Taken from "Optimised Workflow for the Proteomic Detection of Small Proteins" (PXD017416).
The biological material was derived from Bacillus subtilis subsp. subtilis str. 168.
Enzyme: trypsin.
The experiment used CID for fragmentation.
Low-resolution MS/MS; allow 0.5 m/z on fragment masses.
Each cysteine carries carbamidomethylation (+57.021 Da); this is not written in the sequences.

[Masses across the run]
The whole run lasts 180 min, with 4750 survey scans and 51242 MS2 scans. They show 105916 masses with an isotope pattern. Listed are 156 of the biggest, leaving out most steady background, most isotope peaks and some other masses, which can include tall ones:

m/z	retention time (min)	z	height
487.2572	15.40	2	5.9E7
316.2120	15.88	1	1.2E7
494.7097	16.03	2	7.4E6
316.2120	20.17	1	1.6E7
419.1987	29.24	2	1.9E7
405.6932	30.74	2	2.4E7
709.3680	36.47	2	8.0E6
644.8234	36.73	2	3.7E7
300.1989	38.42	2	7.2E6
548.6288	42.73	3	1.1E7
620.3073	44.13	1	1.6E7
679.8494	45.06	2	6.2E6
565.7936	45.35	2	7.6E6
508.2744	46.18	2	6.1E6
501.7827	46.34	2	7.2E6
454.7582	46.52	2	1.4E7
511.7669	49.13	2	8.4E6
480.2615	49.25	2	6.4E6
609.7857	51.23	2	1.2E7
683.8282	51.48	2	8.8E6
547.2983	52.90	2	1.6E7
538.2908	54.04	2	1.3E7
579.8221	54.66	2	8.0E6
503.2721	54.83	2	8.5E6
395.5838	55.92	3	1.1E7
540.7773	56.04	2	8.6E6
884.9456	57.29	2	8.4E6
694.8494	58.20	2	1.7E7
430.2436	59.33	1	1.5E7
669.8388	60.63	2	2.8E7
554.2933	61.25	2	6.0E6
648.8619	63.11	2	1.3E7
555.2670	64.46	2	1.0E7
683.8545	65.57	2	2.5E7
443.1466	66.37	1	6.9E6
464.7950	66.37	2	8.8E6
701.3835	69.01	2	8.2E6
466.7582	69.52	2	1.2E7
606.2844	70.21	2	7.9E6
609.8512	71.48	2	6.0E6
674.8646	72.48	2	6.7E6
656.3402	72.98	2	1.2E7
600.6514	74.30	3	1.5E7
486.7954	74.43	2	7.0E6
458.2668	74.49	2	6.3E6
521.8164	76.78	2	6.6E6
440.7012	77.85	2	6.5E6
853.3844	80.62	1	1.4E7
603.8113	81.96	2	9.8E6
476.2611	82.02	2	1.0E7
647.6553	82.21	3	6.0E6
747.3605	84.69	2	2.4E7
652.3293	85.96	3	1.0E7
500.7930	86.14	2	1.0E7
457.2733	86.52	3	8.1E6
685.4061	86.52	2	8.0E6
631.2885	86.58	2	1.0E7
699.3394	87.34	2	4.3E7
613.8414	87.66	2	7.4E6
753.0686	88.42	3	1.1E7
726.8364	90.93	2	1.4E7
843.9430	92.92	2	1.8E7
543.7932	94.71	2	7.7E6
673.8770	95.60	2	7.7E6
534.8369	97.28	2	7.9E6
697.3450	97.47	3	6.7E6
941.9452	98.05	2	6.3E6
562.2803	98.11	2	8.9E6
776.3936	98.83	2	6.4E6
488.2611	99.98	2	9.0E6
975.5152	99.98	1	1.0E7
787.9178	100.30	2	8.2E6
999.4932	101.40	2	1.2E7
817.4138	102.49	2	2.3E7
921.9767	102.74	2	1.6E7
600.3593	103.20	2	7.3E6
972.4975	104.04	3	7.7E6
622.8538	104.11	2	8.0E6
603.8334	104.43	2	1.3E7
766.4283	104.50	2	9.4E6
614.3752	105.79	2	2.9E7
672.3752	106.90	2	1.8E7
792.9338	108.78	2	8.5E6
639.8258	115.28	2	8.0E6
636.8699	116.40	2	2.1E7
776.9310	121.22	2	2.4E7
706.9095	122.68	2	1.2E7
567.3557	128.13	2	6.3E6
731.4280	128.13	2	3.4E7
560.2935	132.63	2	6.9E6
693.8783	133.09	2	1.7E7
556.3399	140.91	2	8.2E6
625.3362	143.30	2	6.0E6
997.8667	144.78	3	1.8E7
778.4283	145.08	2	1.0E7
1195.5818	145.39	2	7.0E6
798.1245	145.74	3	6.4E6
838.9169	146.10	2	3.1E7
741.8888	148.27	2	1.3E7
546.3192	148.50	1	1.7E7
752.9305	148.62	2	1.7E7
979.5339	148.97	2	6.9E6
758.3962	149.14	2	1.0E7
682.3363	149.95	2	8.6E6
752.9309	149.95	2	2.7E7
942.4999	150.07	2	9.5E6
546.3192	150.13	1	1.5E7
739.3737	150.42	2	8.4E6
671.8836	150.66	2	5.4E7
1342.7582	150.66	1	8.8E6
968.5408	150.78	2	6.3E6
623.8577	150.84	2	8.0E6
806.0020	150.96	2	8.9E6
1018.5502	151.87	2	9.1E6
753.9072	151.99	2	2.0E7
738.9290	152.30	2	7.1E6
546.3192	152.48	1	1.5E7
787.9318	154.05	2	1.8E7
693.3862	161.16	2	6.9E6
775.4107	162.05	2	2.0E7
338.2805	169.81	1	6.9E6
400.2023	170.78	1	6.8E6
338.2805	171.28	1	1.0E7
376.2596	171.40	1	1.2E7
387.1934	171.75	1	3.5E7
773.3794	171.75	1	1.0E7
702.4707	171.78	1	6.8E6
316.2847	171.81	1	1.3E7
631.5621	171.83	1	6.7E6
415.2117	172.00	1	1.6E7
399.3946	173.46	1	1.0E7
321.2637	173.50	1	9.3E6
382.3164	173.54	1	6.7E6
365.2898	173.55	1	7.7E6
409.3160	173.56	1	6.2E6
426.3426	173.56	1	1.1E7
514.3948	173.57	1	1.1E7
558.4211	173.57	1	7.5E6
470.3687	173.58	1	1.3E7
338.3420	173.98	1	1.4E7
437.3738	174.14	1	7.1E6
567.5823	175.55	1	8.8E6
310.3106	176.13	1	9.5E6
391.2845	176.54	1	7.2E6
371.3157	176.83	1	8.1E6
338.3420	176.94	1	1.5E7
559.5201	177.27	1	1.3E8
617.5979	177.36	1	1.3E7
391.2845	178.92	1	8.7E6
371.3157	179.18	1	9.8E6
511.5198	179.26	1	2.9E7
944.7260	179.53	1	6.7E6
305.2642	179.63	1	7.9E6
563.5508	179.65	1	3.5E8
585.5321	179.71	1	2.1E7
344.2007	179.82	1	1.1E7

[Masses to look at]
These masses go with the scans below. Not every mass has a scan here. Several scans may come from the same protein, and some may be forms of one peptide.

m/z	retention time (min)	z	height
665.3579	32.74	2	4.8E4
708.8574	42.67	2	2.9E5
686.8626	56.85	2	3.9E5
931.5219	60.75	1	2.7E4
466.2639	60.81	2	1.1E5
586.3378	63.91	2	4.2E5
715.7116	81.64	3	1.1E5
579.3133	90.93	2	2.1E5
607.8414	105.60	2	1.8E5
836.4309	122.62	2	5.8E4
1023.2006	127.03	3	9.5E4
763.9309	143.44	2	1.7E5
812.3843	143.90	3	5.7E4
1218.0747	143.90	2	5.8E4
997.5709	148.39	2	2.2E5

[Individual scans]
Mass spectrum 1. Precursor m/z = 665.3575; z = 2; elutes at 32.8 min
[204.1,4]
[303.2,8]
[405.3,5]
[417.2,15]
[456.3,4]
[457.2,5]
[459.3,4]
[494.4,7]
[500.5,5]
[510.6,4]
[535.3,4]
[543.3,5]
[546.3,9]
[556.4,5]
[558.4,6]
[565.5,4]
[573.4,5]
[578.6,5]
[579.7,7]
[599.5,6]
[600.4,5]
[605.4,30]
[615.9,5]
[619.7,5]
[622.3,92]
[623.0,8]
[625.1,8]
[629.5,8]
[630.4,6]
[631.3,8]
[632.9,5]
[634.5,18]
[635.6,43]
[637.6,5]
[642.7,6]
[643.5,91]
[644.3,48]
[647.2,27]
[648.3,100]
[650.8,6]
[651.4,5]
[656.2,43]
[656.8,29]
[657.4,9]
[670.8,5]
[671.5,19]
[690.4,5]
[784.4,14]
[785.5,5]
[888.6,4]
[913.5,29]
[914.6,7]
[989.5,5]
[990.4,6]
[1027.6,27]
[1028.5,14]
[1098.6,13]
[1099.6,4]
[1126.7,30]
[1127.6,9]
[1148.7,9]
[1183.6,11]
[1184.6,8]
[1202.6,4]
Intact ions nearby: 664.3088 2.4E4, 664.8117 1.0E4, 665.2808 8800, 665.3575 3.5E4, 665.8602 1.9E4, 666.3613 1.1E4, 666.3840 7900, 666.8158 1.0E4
Call: AIRTNDIENVGK
Chance of being right: 0.99
From: Alanine--tRNA ligase (alaS, O34526)
Identified fragments: 204.1 -> y2, 303.2 -> y3, 417.2 -> y4, 546.3 -> y5, 888.6 -> y8, 989.5 -> y9, 573.4 -> y10 2+, 556.4 -> b5, 671.5 -> b6, 784.4 -> b7, 913.5 -> b8, 1027.6 -> b9, 1126.7 -> b10, 1183.6 -> b11, 1098.6 -> a10, 656.2 -> prec-H2O 2+, 785.5 -> b7 M+1, 914.6 -> b8 M+1, 1028.5 -> b9 M+1, 1127.6 -> b10 M+1, 1184.6 -> b11 M+1

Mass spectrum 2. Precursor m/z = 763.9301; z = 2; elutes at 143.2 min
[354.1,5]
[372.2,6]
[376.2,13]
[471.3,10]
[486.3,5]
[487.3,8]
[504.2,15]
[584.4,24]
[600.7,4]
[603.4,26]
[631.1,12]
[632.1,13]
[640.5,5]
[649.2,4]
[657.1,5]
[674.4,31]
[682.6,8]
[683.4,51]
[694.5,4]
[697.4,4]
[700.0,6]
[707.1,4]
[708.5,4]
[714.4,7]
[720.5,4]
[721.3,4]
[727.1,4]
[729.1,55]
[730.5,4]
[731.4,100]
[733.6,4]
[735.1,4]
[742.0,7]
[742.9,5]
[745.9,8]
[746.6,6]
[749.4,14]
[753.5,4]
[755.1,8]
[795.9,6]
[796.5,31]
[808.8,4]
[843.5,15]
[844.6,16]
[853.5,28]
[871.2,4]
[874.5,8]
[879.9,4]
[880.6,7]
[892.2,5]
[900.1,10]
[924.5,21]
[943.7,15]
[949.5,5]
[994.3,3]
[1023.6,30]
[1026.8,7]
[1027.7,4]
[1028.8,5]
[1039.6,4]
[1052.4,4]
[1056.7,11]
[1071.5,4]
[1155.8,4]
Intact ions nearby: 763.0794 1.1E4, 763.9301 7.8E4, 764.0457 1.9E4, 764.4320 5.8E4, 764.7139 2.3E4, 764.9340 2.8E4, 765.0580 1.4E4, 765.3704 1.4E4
Call: (+43.01)-LGSAVIVLGAVQNDK
Chance of being right: 0.90
From: Alanine--tRNA ligase (alaS, O34526)
Identified fragments: 376.2 -> y3, 504.2 -> y4, 603.4 -> y5, 674.4 -> y6, 731.4 -> y7, 844.6 -> y8, 943.7 -> y9, 1056.7 -> y10, 1155.8 -> y11, 372.2 -> b4, 471.3 -> b5, 584.4 -> b6, 683.4 -> b7, 796.5 -> b8, 853.5 -> b9, 924.5 -> b10, 1023.6 -> b11, 486.3 -> y4-H2O, 487.3 -> y4-NH3, 714.4 -> y7-NH3, 1039.6 -> y10-NH3, 354.1 -> b4-H2O, 755.1 -> prec-H2O 2+

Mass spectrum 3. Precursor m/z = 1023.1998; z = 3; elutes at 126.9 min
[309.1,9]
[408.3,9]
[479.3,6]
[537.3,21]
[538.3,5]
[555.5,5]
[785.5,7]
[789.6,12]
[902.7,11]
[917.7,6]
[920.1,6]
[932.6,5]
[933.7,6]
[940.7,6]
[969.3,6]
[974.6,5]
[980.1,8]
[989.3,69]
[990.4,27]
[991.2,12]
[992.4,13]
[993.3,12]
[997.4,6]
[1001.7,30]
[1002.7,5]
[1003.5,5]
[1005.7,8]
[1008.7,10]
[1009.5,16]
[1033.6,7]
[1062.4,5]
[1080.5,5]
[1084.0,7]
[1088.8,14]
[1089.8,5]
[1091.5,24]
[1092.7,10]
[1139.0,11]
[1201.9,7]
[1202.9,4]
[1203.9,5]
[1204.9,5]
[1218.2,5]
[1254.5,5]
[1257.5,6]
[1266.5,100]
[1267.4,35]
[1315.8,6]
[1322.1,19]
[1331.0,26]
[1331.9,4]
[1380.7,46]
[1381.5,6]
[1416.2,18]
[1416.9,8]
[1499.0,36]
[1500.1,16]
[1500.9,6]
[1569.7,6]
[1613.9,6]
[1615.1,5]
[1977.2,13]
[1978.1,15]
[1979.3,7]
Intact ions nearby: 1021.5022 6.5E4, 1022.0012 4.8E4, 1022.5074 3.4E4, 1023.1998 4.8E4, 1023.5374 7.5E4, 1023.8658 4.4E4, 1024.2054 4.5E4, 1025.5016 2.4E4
Call: (+43.01)-GHAVEPSASLVPHEDPSLLWINSGVATLK
Chance of being right: 0.75
From: Alanine--tRNA ligase (alaS, O34526), if the peptide is right
Identified fragments: 789.6 -> y8, 902.7 -> y9, 1088.8 -> y10, 1201.9 -> y11, 1499.0 -> y14, 1613.9 -> y15, 940.7 -> y17 2+, 1977.2 -> y18, 989.3 -> y18 2+, 1139.0 -> y21 2+, 1266.5 -> y24 2+, 1331.0 -> y25 2+, 1380.7 -> y26 2+, 1416.2 -> y27 2+, 309.1 -> b3, 408.3 -> b4, 537.3 -> b5, 1091.5 -> b11, 1569.7 -> b15, 785.5 -> b15 2+, 980.1 -> y18-H2O 2+, 1257.5 -> y24-H2O 2+, 974.6 -> b10-H2O, 1322.1 -> y25-H2O 2+ or y25-NH3 2+, 538.3 -> b5 M+1, 1089.8 -> y10 M+1, 1092.7 -> b11 M+1, 1202.9 -> y11 M+1, 1500.1 -> y14 M+1, 1615.1 -> y15 M+1, 1978.1 -> y18 M+1

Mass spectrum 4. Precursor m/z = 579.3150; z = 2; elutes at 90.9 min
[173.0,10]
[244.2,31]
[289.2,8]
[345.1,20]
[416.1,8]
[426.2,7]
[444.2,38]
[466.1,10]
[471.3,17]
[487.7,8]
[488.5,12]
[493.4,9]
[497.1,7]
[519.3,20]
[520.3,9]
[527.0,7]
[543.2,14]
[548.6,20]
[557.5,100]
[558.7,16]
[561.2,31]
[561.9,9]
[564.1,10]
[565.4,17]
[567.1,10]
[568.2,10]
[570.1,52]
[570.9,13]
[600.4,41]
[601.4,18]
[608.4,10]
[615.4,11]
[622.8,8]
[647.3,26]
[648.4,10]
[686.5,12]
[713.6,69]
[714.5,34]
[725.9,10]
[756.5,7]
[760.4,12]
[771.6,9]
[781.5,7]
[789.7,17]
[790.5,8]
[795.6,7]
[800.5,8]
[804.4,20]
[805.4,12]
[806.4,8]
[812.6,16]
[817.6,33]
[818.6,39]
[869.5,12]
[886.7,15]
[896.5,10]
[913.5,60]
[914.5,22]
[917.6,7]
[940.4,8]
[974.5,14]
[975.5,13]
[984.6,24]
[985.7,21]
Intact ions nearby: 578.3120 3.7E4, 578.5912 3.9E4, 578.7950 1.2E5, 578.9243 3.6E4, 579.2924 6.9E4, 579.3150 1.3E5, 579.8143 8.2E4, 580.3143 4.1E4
Call: (+43.01)-EVDGVNVLAAK
Chance of being right: 0.90
From: Alanine--tRNA ligase (alaS, O34526)
Identified fragments: 289.2 -> y3, 615.4 -> y6, 714.5 -> y7, 771.6 -> y8, 886.7 -> y9, 493.4 -> y10 2+, 173.0 -> b1, 444.2 -> b4, 543.2 -> b5, 756.5 -> b7, 869.5 -> b8, 940.4 -> b9, 426.2 -> b4-H2O, 244.2 -> a2, 570.1 -> prec-H2O 2+

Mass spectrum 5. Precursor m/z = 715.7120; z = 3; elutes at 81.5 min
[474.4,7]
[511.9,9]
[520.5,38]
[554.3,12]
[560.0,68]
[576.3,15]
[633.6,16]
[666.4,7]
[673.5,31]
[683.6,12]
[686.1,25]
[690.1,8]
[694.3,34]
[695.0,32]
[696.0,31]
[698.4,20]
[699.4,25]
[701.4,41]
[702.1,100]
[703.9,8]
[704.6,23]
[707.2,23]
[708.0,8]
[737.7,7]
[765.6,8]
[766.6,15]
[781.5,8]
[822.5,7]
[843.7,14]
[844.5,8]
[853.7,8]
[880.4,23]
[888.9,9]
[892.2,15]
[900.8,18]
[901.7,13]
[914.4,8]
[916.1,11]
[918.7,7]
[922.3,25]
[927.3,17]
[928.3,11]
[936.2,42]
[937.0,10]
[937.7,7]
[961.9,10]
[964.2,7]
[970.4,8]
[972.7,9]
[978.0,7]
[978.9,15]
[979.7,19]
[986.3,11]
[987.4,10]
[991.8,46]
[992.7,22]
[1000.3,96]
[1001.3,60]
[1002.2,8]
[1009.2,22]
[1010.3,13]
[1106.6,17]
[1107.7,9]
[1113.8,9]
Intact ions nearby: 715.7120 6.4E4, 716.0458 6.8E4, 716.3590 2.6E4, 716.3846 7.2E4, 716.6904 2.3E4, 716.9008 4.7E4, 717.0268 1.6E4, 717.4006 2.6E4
Call: (+43.01)-YFDGRVVPENPRIVNAQK
Chance of being right: 0.50
From: Alanine--tRNA ligase (alaS, O34526), if the peptide is right
Identified fragments: 520.5 -> y9 2+, 633.6 -> y11 2+, 560.0 -> y15 3+, 970.4 -> y17 2+, 781.5 -> b6, 880.4 -> b7, 1106.6 -> b9, 737.7 -> b12 2+, 843.7 -> b14 2+, 900.8 -> b15 2+, 936.2 -> b16 2+, 1000.3 -> b17 2+, 1107.7 -> b9 M+1

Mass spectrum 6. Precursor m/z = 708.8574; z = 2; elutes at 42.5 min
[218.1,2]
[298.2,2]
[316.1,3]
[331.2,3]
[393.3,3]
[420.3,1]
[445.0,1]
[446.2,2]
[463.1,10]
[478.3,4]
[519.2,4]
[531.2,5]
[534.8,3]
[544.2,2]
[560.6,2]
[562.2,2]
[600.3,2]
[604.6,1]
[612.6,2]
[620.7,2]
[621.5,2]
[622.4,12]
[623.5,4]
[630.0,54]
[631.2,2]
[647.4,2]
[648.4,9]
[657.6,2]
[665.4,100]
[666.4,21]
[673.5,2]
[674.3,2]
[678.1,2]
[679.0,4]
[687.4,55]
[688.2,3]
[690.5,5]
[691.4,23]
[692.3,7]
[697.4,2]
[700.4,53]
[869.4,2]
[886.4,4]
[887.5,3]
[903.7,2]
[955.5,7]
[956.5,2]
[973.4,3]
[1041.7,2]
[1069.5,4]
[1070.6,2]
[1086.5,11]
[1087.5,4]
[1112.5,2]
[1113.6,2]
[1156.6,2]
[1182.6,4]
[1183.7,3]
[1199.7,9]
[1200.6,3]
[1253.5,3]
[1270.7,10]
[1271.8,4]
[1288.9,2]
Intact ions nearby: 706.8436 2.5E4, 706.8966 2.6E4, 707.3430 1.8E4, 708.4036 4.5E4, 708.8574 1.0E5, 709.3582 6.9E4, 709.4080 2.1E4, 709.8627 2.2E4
Call: (+43.01)-DAQRENESLLAK
Chance of being right: 0.80
From: Alanine--tRNA ligase (alaS, O34526), if the peptide is right
Identified fragments: 331.2 -> y3, 630.0 -> y11 2+, 886.4 -> b7, 973.4 -> b8, 1086.5 -> b9, 1199.7 -> b10, 1270.7 -> b11, 1041.7 -> y9-H2O, 955.5 -> b8-H2O, 1069.5 -> b9-NH3, 1182.6 -> b10-NH3, 1253.5 -> b11-NH3, 887.5 -> b7 M+1, 1070.6 -> b9-NH3 M+1, 1087.5 -> b9 M+1, 1183.7 -> b10-NH3 M+1, 1200.6 -> b10 M+1, 1271.8 -> b11 M+1

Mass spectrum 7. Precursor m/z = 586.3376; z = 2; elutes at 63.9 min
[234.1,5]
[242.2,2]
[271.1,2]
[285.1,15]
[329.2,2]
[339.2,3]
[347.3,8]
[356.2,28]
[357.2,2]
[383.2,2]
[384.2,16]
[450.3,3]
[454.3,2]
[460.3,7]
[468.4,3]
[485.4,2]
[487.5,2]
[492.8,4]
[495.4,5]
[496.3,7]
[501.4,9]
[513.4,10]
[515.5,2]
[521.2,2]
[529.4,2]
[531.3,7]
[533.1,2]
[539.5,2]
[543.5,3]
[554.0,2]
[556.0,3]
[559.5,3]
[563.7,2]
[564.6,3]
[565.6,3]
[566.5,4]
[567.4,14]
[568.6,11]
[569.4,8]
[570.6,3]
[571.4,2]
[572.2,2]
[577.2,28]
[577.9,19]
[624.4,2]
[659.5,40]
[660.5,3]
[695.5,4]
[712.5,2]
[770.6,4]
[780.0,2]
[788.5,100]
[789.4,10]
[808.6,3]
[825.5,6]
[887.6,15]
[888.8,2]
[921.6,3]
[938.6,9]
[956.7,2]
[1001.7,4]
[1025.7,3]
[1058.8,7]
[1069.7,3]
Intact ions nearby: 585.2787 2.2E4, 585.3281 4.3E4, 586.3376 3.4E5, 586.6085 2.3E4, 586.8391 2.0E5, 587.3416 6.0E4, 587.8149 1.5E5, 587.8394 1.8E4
Call: LGNVEAGAILSK
Chance of being right: 0.99
From: Alanine--tRNA ligase (alaS, O34526)
Identified fragments: 234.1 -> y2, 347.3 -> y3, 460.3 -> y4, 531.3 -> y5, 659.5 -> y7, 788.5 -> y8, 887.6 -> y9, 1001.7 -> y10, 501.4 -> y10 2+, 1058.8 -> y11, 285.1 -> b3, 384.2 -> b4, 513.4 -> b5, 825.5 -> b9, 938.6 -> b10, 1025.7 -> b11, 329.2 -> y3-H2O, 770.6 -> y8-H2O, 495.4 -> b5-H2O, 496.3 -> b5-NH3, 567.4 -> b6-NH3, 624.4 -> b7-NH3, 695.5 -> b8-NH3, 921.6 -> b10-NH3, 356.2 -> a4, 485.4 -> a5, 577.2 -> prec-H2O 2+, 660.5 -> y7 M+1, 789.4 -> y8 M+1, 888.8 -> y9 M+1

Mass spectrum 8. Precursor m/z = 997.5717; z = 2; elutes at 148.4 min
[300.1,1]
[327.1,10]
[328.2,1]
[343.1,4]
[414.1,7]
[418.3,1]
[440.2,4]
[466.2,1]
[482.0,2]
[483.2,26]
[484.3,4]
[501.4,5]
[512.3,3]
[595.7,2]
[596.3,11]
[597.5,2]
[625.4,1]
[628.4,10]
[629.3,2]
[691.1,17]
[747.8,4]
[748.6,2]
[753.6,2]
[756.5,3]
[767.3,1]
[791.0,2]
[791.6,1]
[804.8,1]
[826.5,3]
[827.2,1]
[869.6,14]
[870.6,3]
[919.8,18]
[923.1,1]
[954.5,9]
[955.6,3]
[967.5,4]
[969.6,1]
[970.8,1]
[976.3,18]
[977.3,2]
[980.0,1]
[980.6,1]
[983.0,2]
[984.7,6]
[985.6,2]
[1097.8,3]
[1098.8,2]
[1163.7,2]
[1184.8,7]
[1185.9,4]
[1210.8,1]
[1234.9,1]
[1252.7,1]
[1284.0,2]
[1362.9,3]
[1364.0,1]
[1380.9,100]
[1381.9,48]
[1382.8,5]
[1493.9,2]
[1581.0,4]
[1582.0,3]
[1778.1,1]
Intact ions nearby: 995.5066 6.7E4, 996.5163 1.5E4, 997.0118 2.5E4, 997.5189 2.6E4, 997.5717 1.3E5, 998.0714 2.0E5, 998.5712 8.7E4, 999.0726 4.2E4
Call: (+43.01)-IWASIPVSIDLKPIAEAK
Chance of being right: 0.85
From: Alanine--tRNA ligase (alaS, O34526)
Identified fragments: 418.3 -> y4, 628.4 -> y6, 756.5 -> y7, 869.6 -> y8, 984.7 -> y9, 1097.8 -> y10, 1184.8 -> y11, 1284.0 -> y12, 1380.9 -> y13, 691.1 -> y13 2+, 1493.9 -> y14, 747.8 -> y14 2+, 1581.0 -> y15, 826.5 -> y16 2+, 919.8 -> y17 2+, 343.1 -> b2, 414.1 -> b3, 501.4 -> b4, 967.5 -> y9-NH3, 1362.9 -> y13-H2O, 483.2 -> b4-H2O, 596.3 -> b5-H2O, 484.3 -> b4-H2O M+1, 597.5 -> b5-H2O M+1, 629.3 -> y6 M+1, 870.6 -> y8 M+1, 985.6 -> y9 M+1, 1098.8 -> y10 M+1, 1185.9 -> y11 M+1, 1381.9 -> y13 M+1, 1582.0 -> y15 M+1

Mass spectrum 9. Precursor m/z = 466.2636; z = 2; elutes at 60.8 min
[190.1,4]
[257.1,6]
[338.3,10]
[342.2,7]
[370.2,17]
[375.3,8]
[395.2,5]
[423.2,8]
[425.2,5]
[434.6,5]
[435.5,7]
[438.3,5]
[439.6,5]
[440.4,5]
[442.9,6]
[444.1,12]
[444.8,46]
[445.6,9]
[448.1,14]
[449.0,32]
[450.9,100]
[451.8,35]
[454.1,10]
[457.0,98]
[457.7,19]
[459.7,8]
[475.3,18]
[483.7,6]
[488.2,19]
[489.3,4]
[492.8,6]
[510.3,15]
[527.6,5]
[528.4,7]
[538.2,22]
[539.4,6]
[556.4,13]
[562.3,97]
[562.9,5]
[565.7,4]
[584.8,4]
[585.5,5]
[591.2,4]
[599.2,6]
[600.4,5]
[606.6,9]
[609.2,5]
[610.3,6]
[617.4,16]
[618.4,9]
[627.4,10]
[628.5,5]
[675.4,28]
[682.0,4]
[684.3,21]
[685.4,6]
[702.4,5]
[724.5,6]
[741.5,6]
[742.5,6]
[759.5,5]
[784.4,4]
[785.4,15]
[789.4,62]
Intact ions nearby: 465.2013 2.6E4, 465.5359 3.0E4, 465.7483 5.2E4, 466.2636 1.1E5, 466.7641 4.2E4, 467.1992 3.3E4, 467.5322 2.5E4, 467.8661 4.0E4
Call: (+43.01)-VNISAGVTK
Chance of being right: 0.90
From: Alanine--tRNA ligase (alaS, O34526)
Identified fragments: 475.3 -> y5, 562.3 -> y6, 675.4 -> y7, 338.3 -> y7 2+, 789.4 -> y8, 257.1 -> b2, 370.2 -> b3, 528.4 -> b5, 684.3 -> b7, 785.4 -> b8, 510.3 -> b5-H2O, 342.2 -> a3, 457.0 -> prec-H2O 2+, 685.4 -> b7 M+1

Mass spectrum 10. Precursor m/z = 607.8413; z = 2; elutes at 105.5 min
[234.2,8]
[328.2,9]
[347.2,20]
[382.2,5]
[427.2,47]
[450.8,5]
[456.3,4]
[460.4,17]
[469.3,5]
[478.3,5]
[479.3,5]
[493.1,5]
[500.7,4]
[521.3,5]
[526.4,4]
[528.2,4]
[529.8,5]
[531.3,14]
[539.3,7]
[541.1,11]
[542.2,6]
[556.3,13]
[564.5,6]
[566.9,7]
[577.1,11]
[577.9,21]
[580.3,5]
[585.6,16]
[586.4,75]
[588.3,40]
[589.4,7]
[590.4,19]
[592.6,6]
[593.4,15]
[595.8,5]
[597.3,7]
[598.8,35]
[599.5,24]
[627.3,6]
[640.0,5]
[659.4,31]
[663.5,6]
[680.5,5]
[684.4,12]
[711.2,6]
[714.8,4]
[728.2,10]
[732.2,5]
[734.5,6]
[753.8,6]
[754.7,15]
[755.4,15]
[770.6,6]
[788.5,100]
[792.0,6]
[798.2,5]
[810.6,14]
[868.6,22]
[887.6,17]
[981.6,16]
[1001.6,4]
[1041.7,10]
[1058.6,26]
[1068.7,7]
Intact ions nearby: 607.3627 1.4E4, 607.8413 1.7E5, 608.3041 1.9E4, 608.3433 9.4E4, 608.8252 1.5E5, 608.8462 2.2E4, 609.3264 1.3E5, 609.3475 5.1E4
Compared with scan 7, the neutral mass is about 43.01 Da heavier. Recurring here: scan 7's y3, y4, y5, y7, y8, y9, y10 and y11. Moved by the same mass: scan 7's b3 to 328.2, b4 to 427.2, b5 to 556.3, b9 to 868.6, b10 to 981.6.
Call: (+43.01)-LGNVEAGAILSK
Chance of being right: 0.90
From: Alanine--tRNA ligase (alaS, O34526)
Identified fragments: 234.2 -> y2, 347.2 -> y3, 460.4 -> y4, 531.3 -> y5, 588.3 -> y6, 659.4 -> y7, 788.5 -> y8, 887.6 -> y9, 1001.6 -> y10, 1058.6 -> y11, 529.8 -> y11 2+, 328.2 -> b3, 427.2 -> b4, 556.3 -> b5, 627.3 -> b6, 684.4 -> b7, 755.4 -> b8, 868.6 -> b9, 981.6 -> b10, 1068.7 -> b11, 539.3 -> b5-NH3, 598.8 -> prec-H2O 2+, 589.4 -> y6 M+1

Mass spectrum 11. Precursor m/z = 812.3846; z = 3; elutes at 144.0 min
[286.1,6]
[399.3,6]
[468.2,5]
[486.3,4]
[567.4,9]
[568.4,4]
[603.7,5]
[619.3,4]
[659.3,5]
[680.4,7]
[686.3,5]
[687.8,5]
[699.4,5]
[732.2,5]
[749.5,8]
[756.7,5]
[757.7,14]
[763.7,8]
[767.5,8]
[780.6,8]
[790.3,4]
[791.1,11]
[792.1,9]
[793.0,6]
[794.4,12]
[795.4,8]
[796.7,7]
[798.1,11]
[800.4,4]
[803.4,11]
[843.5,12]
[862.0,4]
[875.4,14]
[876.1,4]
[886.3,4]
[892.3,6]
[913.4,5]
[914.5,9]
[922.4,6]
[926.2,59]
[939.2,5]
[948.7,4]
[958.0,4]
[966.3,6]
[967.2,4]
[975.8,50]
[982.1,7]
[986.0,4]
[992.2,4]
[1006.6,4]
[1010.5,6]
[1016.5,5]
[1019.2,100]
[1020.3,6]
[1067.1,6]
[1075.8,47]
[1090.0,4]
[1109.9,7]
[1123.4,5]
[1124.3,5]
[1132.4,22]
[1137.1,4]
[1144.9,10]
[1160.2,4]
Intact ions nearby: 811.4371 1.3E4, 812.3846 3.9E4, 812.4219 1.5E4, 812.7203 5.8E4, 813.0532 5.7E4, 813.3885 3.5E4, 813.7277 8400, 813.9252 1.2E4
Call: (+43.01)-ELLSVTVHPEDEEAYEFWAK
Chance of being right: 0.90
From: Alanine--tRNA ligase (alaS, O34526)
Identified fragments: 680.4 -> y5, 843.5 -> y6, 914.5 -> y7, 757.7 -> y12 2+, 875.4 -> y14 2+, 926.2 -> y15 2+, 975.8 -> y16 2+, 1019.2 -> y17 2+, 1075.8 -> y18 2+, 1132.4 -> y19 2+, 286.1 -> b2, 399.3 -> b3, 486.3 -> b4, 686.3 -> b6, 1016.5 -> b17 2+, 1144.9 -> b19 2+, 567.4 -> b5-H2O, 767.5 -> b7-H2O, 568.4 -> b5-H2O M+1

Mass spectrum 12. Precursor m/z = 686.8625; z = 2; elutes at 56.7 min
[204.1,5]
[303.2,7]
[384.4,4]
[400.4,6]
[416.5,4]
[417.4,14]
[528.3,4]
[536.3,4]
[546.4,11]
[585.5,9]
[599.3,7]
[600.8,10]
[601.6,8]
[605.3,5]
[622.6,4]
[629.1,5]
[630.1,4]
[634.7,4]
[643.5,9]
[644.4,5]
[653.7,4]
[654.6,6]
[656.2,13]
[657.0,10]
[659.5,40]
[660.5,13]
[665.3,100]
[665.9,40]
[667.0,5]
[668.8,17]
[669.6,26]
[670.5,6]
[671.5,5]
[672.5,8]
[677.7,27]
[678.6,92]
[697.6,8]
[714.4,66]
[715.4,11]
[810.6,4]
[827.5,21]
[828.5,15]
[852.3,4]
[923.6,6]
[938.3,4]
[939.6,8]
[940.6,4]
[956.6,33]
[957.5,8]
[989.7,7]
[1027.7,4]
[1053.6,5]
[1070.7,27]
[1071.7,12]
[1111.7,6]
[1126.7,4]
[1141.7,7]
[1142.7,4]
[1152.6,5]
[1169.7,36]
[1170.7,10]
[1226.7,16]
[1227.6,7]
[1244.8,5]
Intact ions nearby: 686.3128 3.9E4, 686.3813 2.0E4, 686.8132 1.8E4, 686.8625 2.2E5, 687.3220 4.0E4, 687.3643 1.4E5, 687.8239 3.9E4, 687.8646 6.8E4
Relative to scan 1, the neutral mass is about 43.01 Da heavier. The peaks in common include scan 1's y2, y3, y4, y5 and y9. Moved by the same mass: scan 1's b5 to 599.3, b6 to 714.4, b7 to 827.5, b8 to 956.6, b9 to 1070.7.
Call: (+43.01)-AIRTNDIENVGK
Chance of being right: 0.80
From: Alanine--tRNA ligase (alaS, O34526), if the peptide is right
Identified fragments: 204.1 -> y2, 303.2 -> y3, 417.4 -> y4, 546.4 -> y5, 659.5 -> y6, 989.7 -> y9, 384.4 -> b3, 599.3 -> b5, 714.4 -> b6, 827.5 -> b7, 956.6 -> b8, 1070.7 -> b9, 1169.7 -> b10, 585.5 -> b10 2+, 1226.7 -> b11, 400.4 -> y4-NH3, 528.3 -> y5-H2O, 810.6 -> b7-NH3, 939.6 -> b8-NH3, 1053.6 -> b9-NH3, 1152.6 -> b10-NH3, 1141.7 -> a10, 660.5 -> y6 M+1, 715.4 -> b6 M+1, 828.5 -> b7 M+1, 940.6 -> b8-NH3 M+1, 957.5 -> b8 M+1, 1071.7 -> b9 M+1, 1170.7 -> b10 M+1, 1227.6 -> b11 M+1

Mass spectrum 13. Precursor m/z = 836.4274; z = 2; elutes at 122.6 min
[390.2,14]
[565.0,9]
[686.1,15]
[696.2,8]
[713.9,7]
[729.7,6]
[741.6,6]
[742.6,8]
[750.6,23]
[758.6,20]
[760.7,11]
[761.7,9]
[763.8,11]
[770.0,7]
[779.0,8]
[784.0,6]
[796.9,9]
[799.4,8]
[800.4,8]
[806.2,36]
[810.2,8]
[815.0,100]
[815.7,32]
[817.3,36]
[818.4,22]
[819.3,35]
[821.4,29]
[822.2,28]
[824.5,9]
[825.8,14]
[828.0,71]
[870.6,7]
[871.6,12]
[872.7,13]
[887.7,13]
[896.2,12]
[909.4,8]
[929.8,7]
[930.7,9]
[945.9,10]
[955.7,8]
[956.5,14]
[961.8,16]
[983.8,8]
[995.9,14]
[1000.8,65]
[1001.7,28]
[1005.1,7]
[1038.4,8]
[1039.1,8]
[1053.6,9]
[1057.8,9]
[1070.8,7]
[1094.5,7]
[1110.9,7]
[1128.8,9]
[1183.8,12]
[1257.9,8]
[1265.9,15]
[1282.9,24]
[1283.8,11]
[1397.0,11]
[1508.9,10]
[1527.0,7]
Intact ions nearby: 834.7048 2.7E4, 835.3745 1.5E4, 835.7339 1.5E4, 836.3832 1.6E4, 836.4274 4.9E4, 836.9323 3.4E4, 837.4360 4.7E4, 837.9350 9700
Call: (+43.01)-EELEQIERIVNEK
Chance of being right: 0.85
From: Alanine--tRNA ligase (alaS, O34526)
Identified fragments: 390.2 -> y3, 758.6 -> y6, 887.7 -> y7, 1000.8 -> y8, 1128.8 -> y9, 565.0 -> y9 2+, 1257.9 -> y10, 686.1 -> y11 2+, 750.6 -> y12 2+, 1070.8 -> b8, 1183.8 -> b9, 1282.9 -> b10, 1397.0 -> b11, 870.6 -> y7-NH3, 1110.9 -> y9-H2O, 1053.6 -> b8-NH3, 1265.9 -> b10-NH3, 1508.9 -> b12-NH3, 1001.7 -> y8 M+1, 1283.8 -> b10 M+1

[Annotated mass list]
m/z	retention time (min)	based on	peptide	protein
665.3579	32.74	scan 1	AIRTNDIENVGK	alaS
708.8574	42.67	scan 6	(+43.01)-DAQRENESLLAK (uncertain)	alaS, if the peptide is right
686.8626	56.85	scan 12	(+43.01)-AIRTNDIENVGK (uncertain)	alaS, if the peptide is right
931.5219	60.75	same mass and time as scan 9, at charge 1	(+43.01)-VNISAGVTK	alaS
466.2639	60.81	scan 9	(+43.01)-VNISAGVTK	alaS
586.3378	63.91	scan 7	LGNVEAGAILSK	alaS
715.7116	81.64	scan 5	(+43.01)-YFDGRVVPENPRIVNAQK (only a guess)	alaS, if the peptide is right
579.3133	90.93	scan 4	(+43.01)-EVDGVNVLAAK	alaS
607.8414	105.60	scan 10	(+43.01)-LGNVEAGAILSK	alaS
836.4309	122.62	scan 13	(+43.01)-EELEQIERIVNEK	alaS
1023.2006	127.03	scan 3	(+43.01)-GHAVEPSASLVPHEDPSLLWINSGVATLK (uncertain)	alaS, if the peptide is right
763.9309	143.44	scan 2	(+43.01)-LGSAVIVLGAVQNDK	alaS
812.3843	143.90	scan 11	(+43.01)-ELLSVTVHPEDEEAYEFWAK	alaS
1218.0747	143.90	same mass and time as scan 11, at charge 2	(+43.01)-ELLSVTVHPEDEEAYEFWAK	alaS
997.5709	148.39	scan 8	(+43.01)-IWASIPVSIDLKPIAEAK	alaS

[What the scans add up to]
- Scans 1, 2, 4, 7, 8, 9, 10, 11 and 13: 8 peptides of Alanine--tRNA ligase (alaS, O34526). These scans cover residues 69-80, 123-142, 609-639, 755-766, 769-779 and 799-822 of its 878 residues. Scans 3, 5, 6 and 12 may belong here too.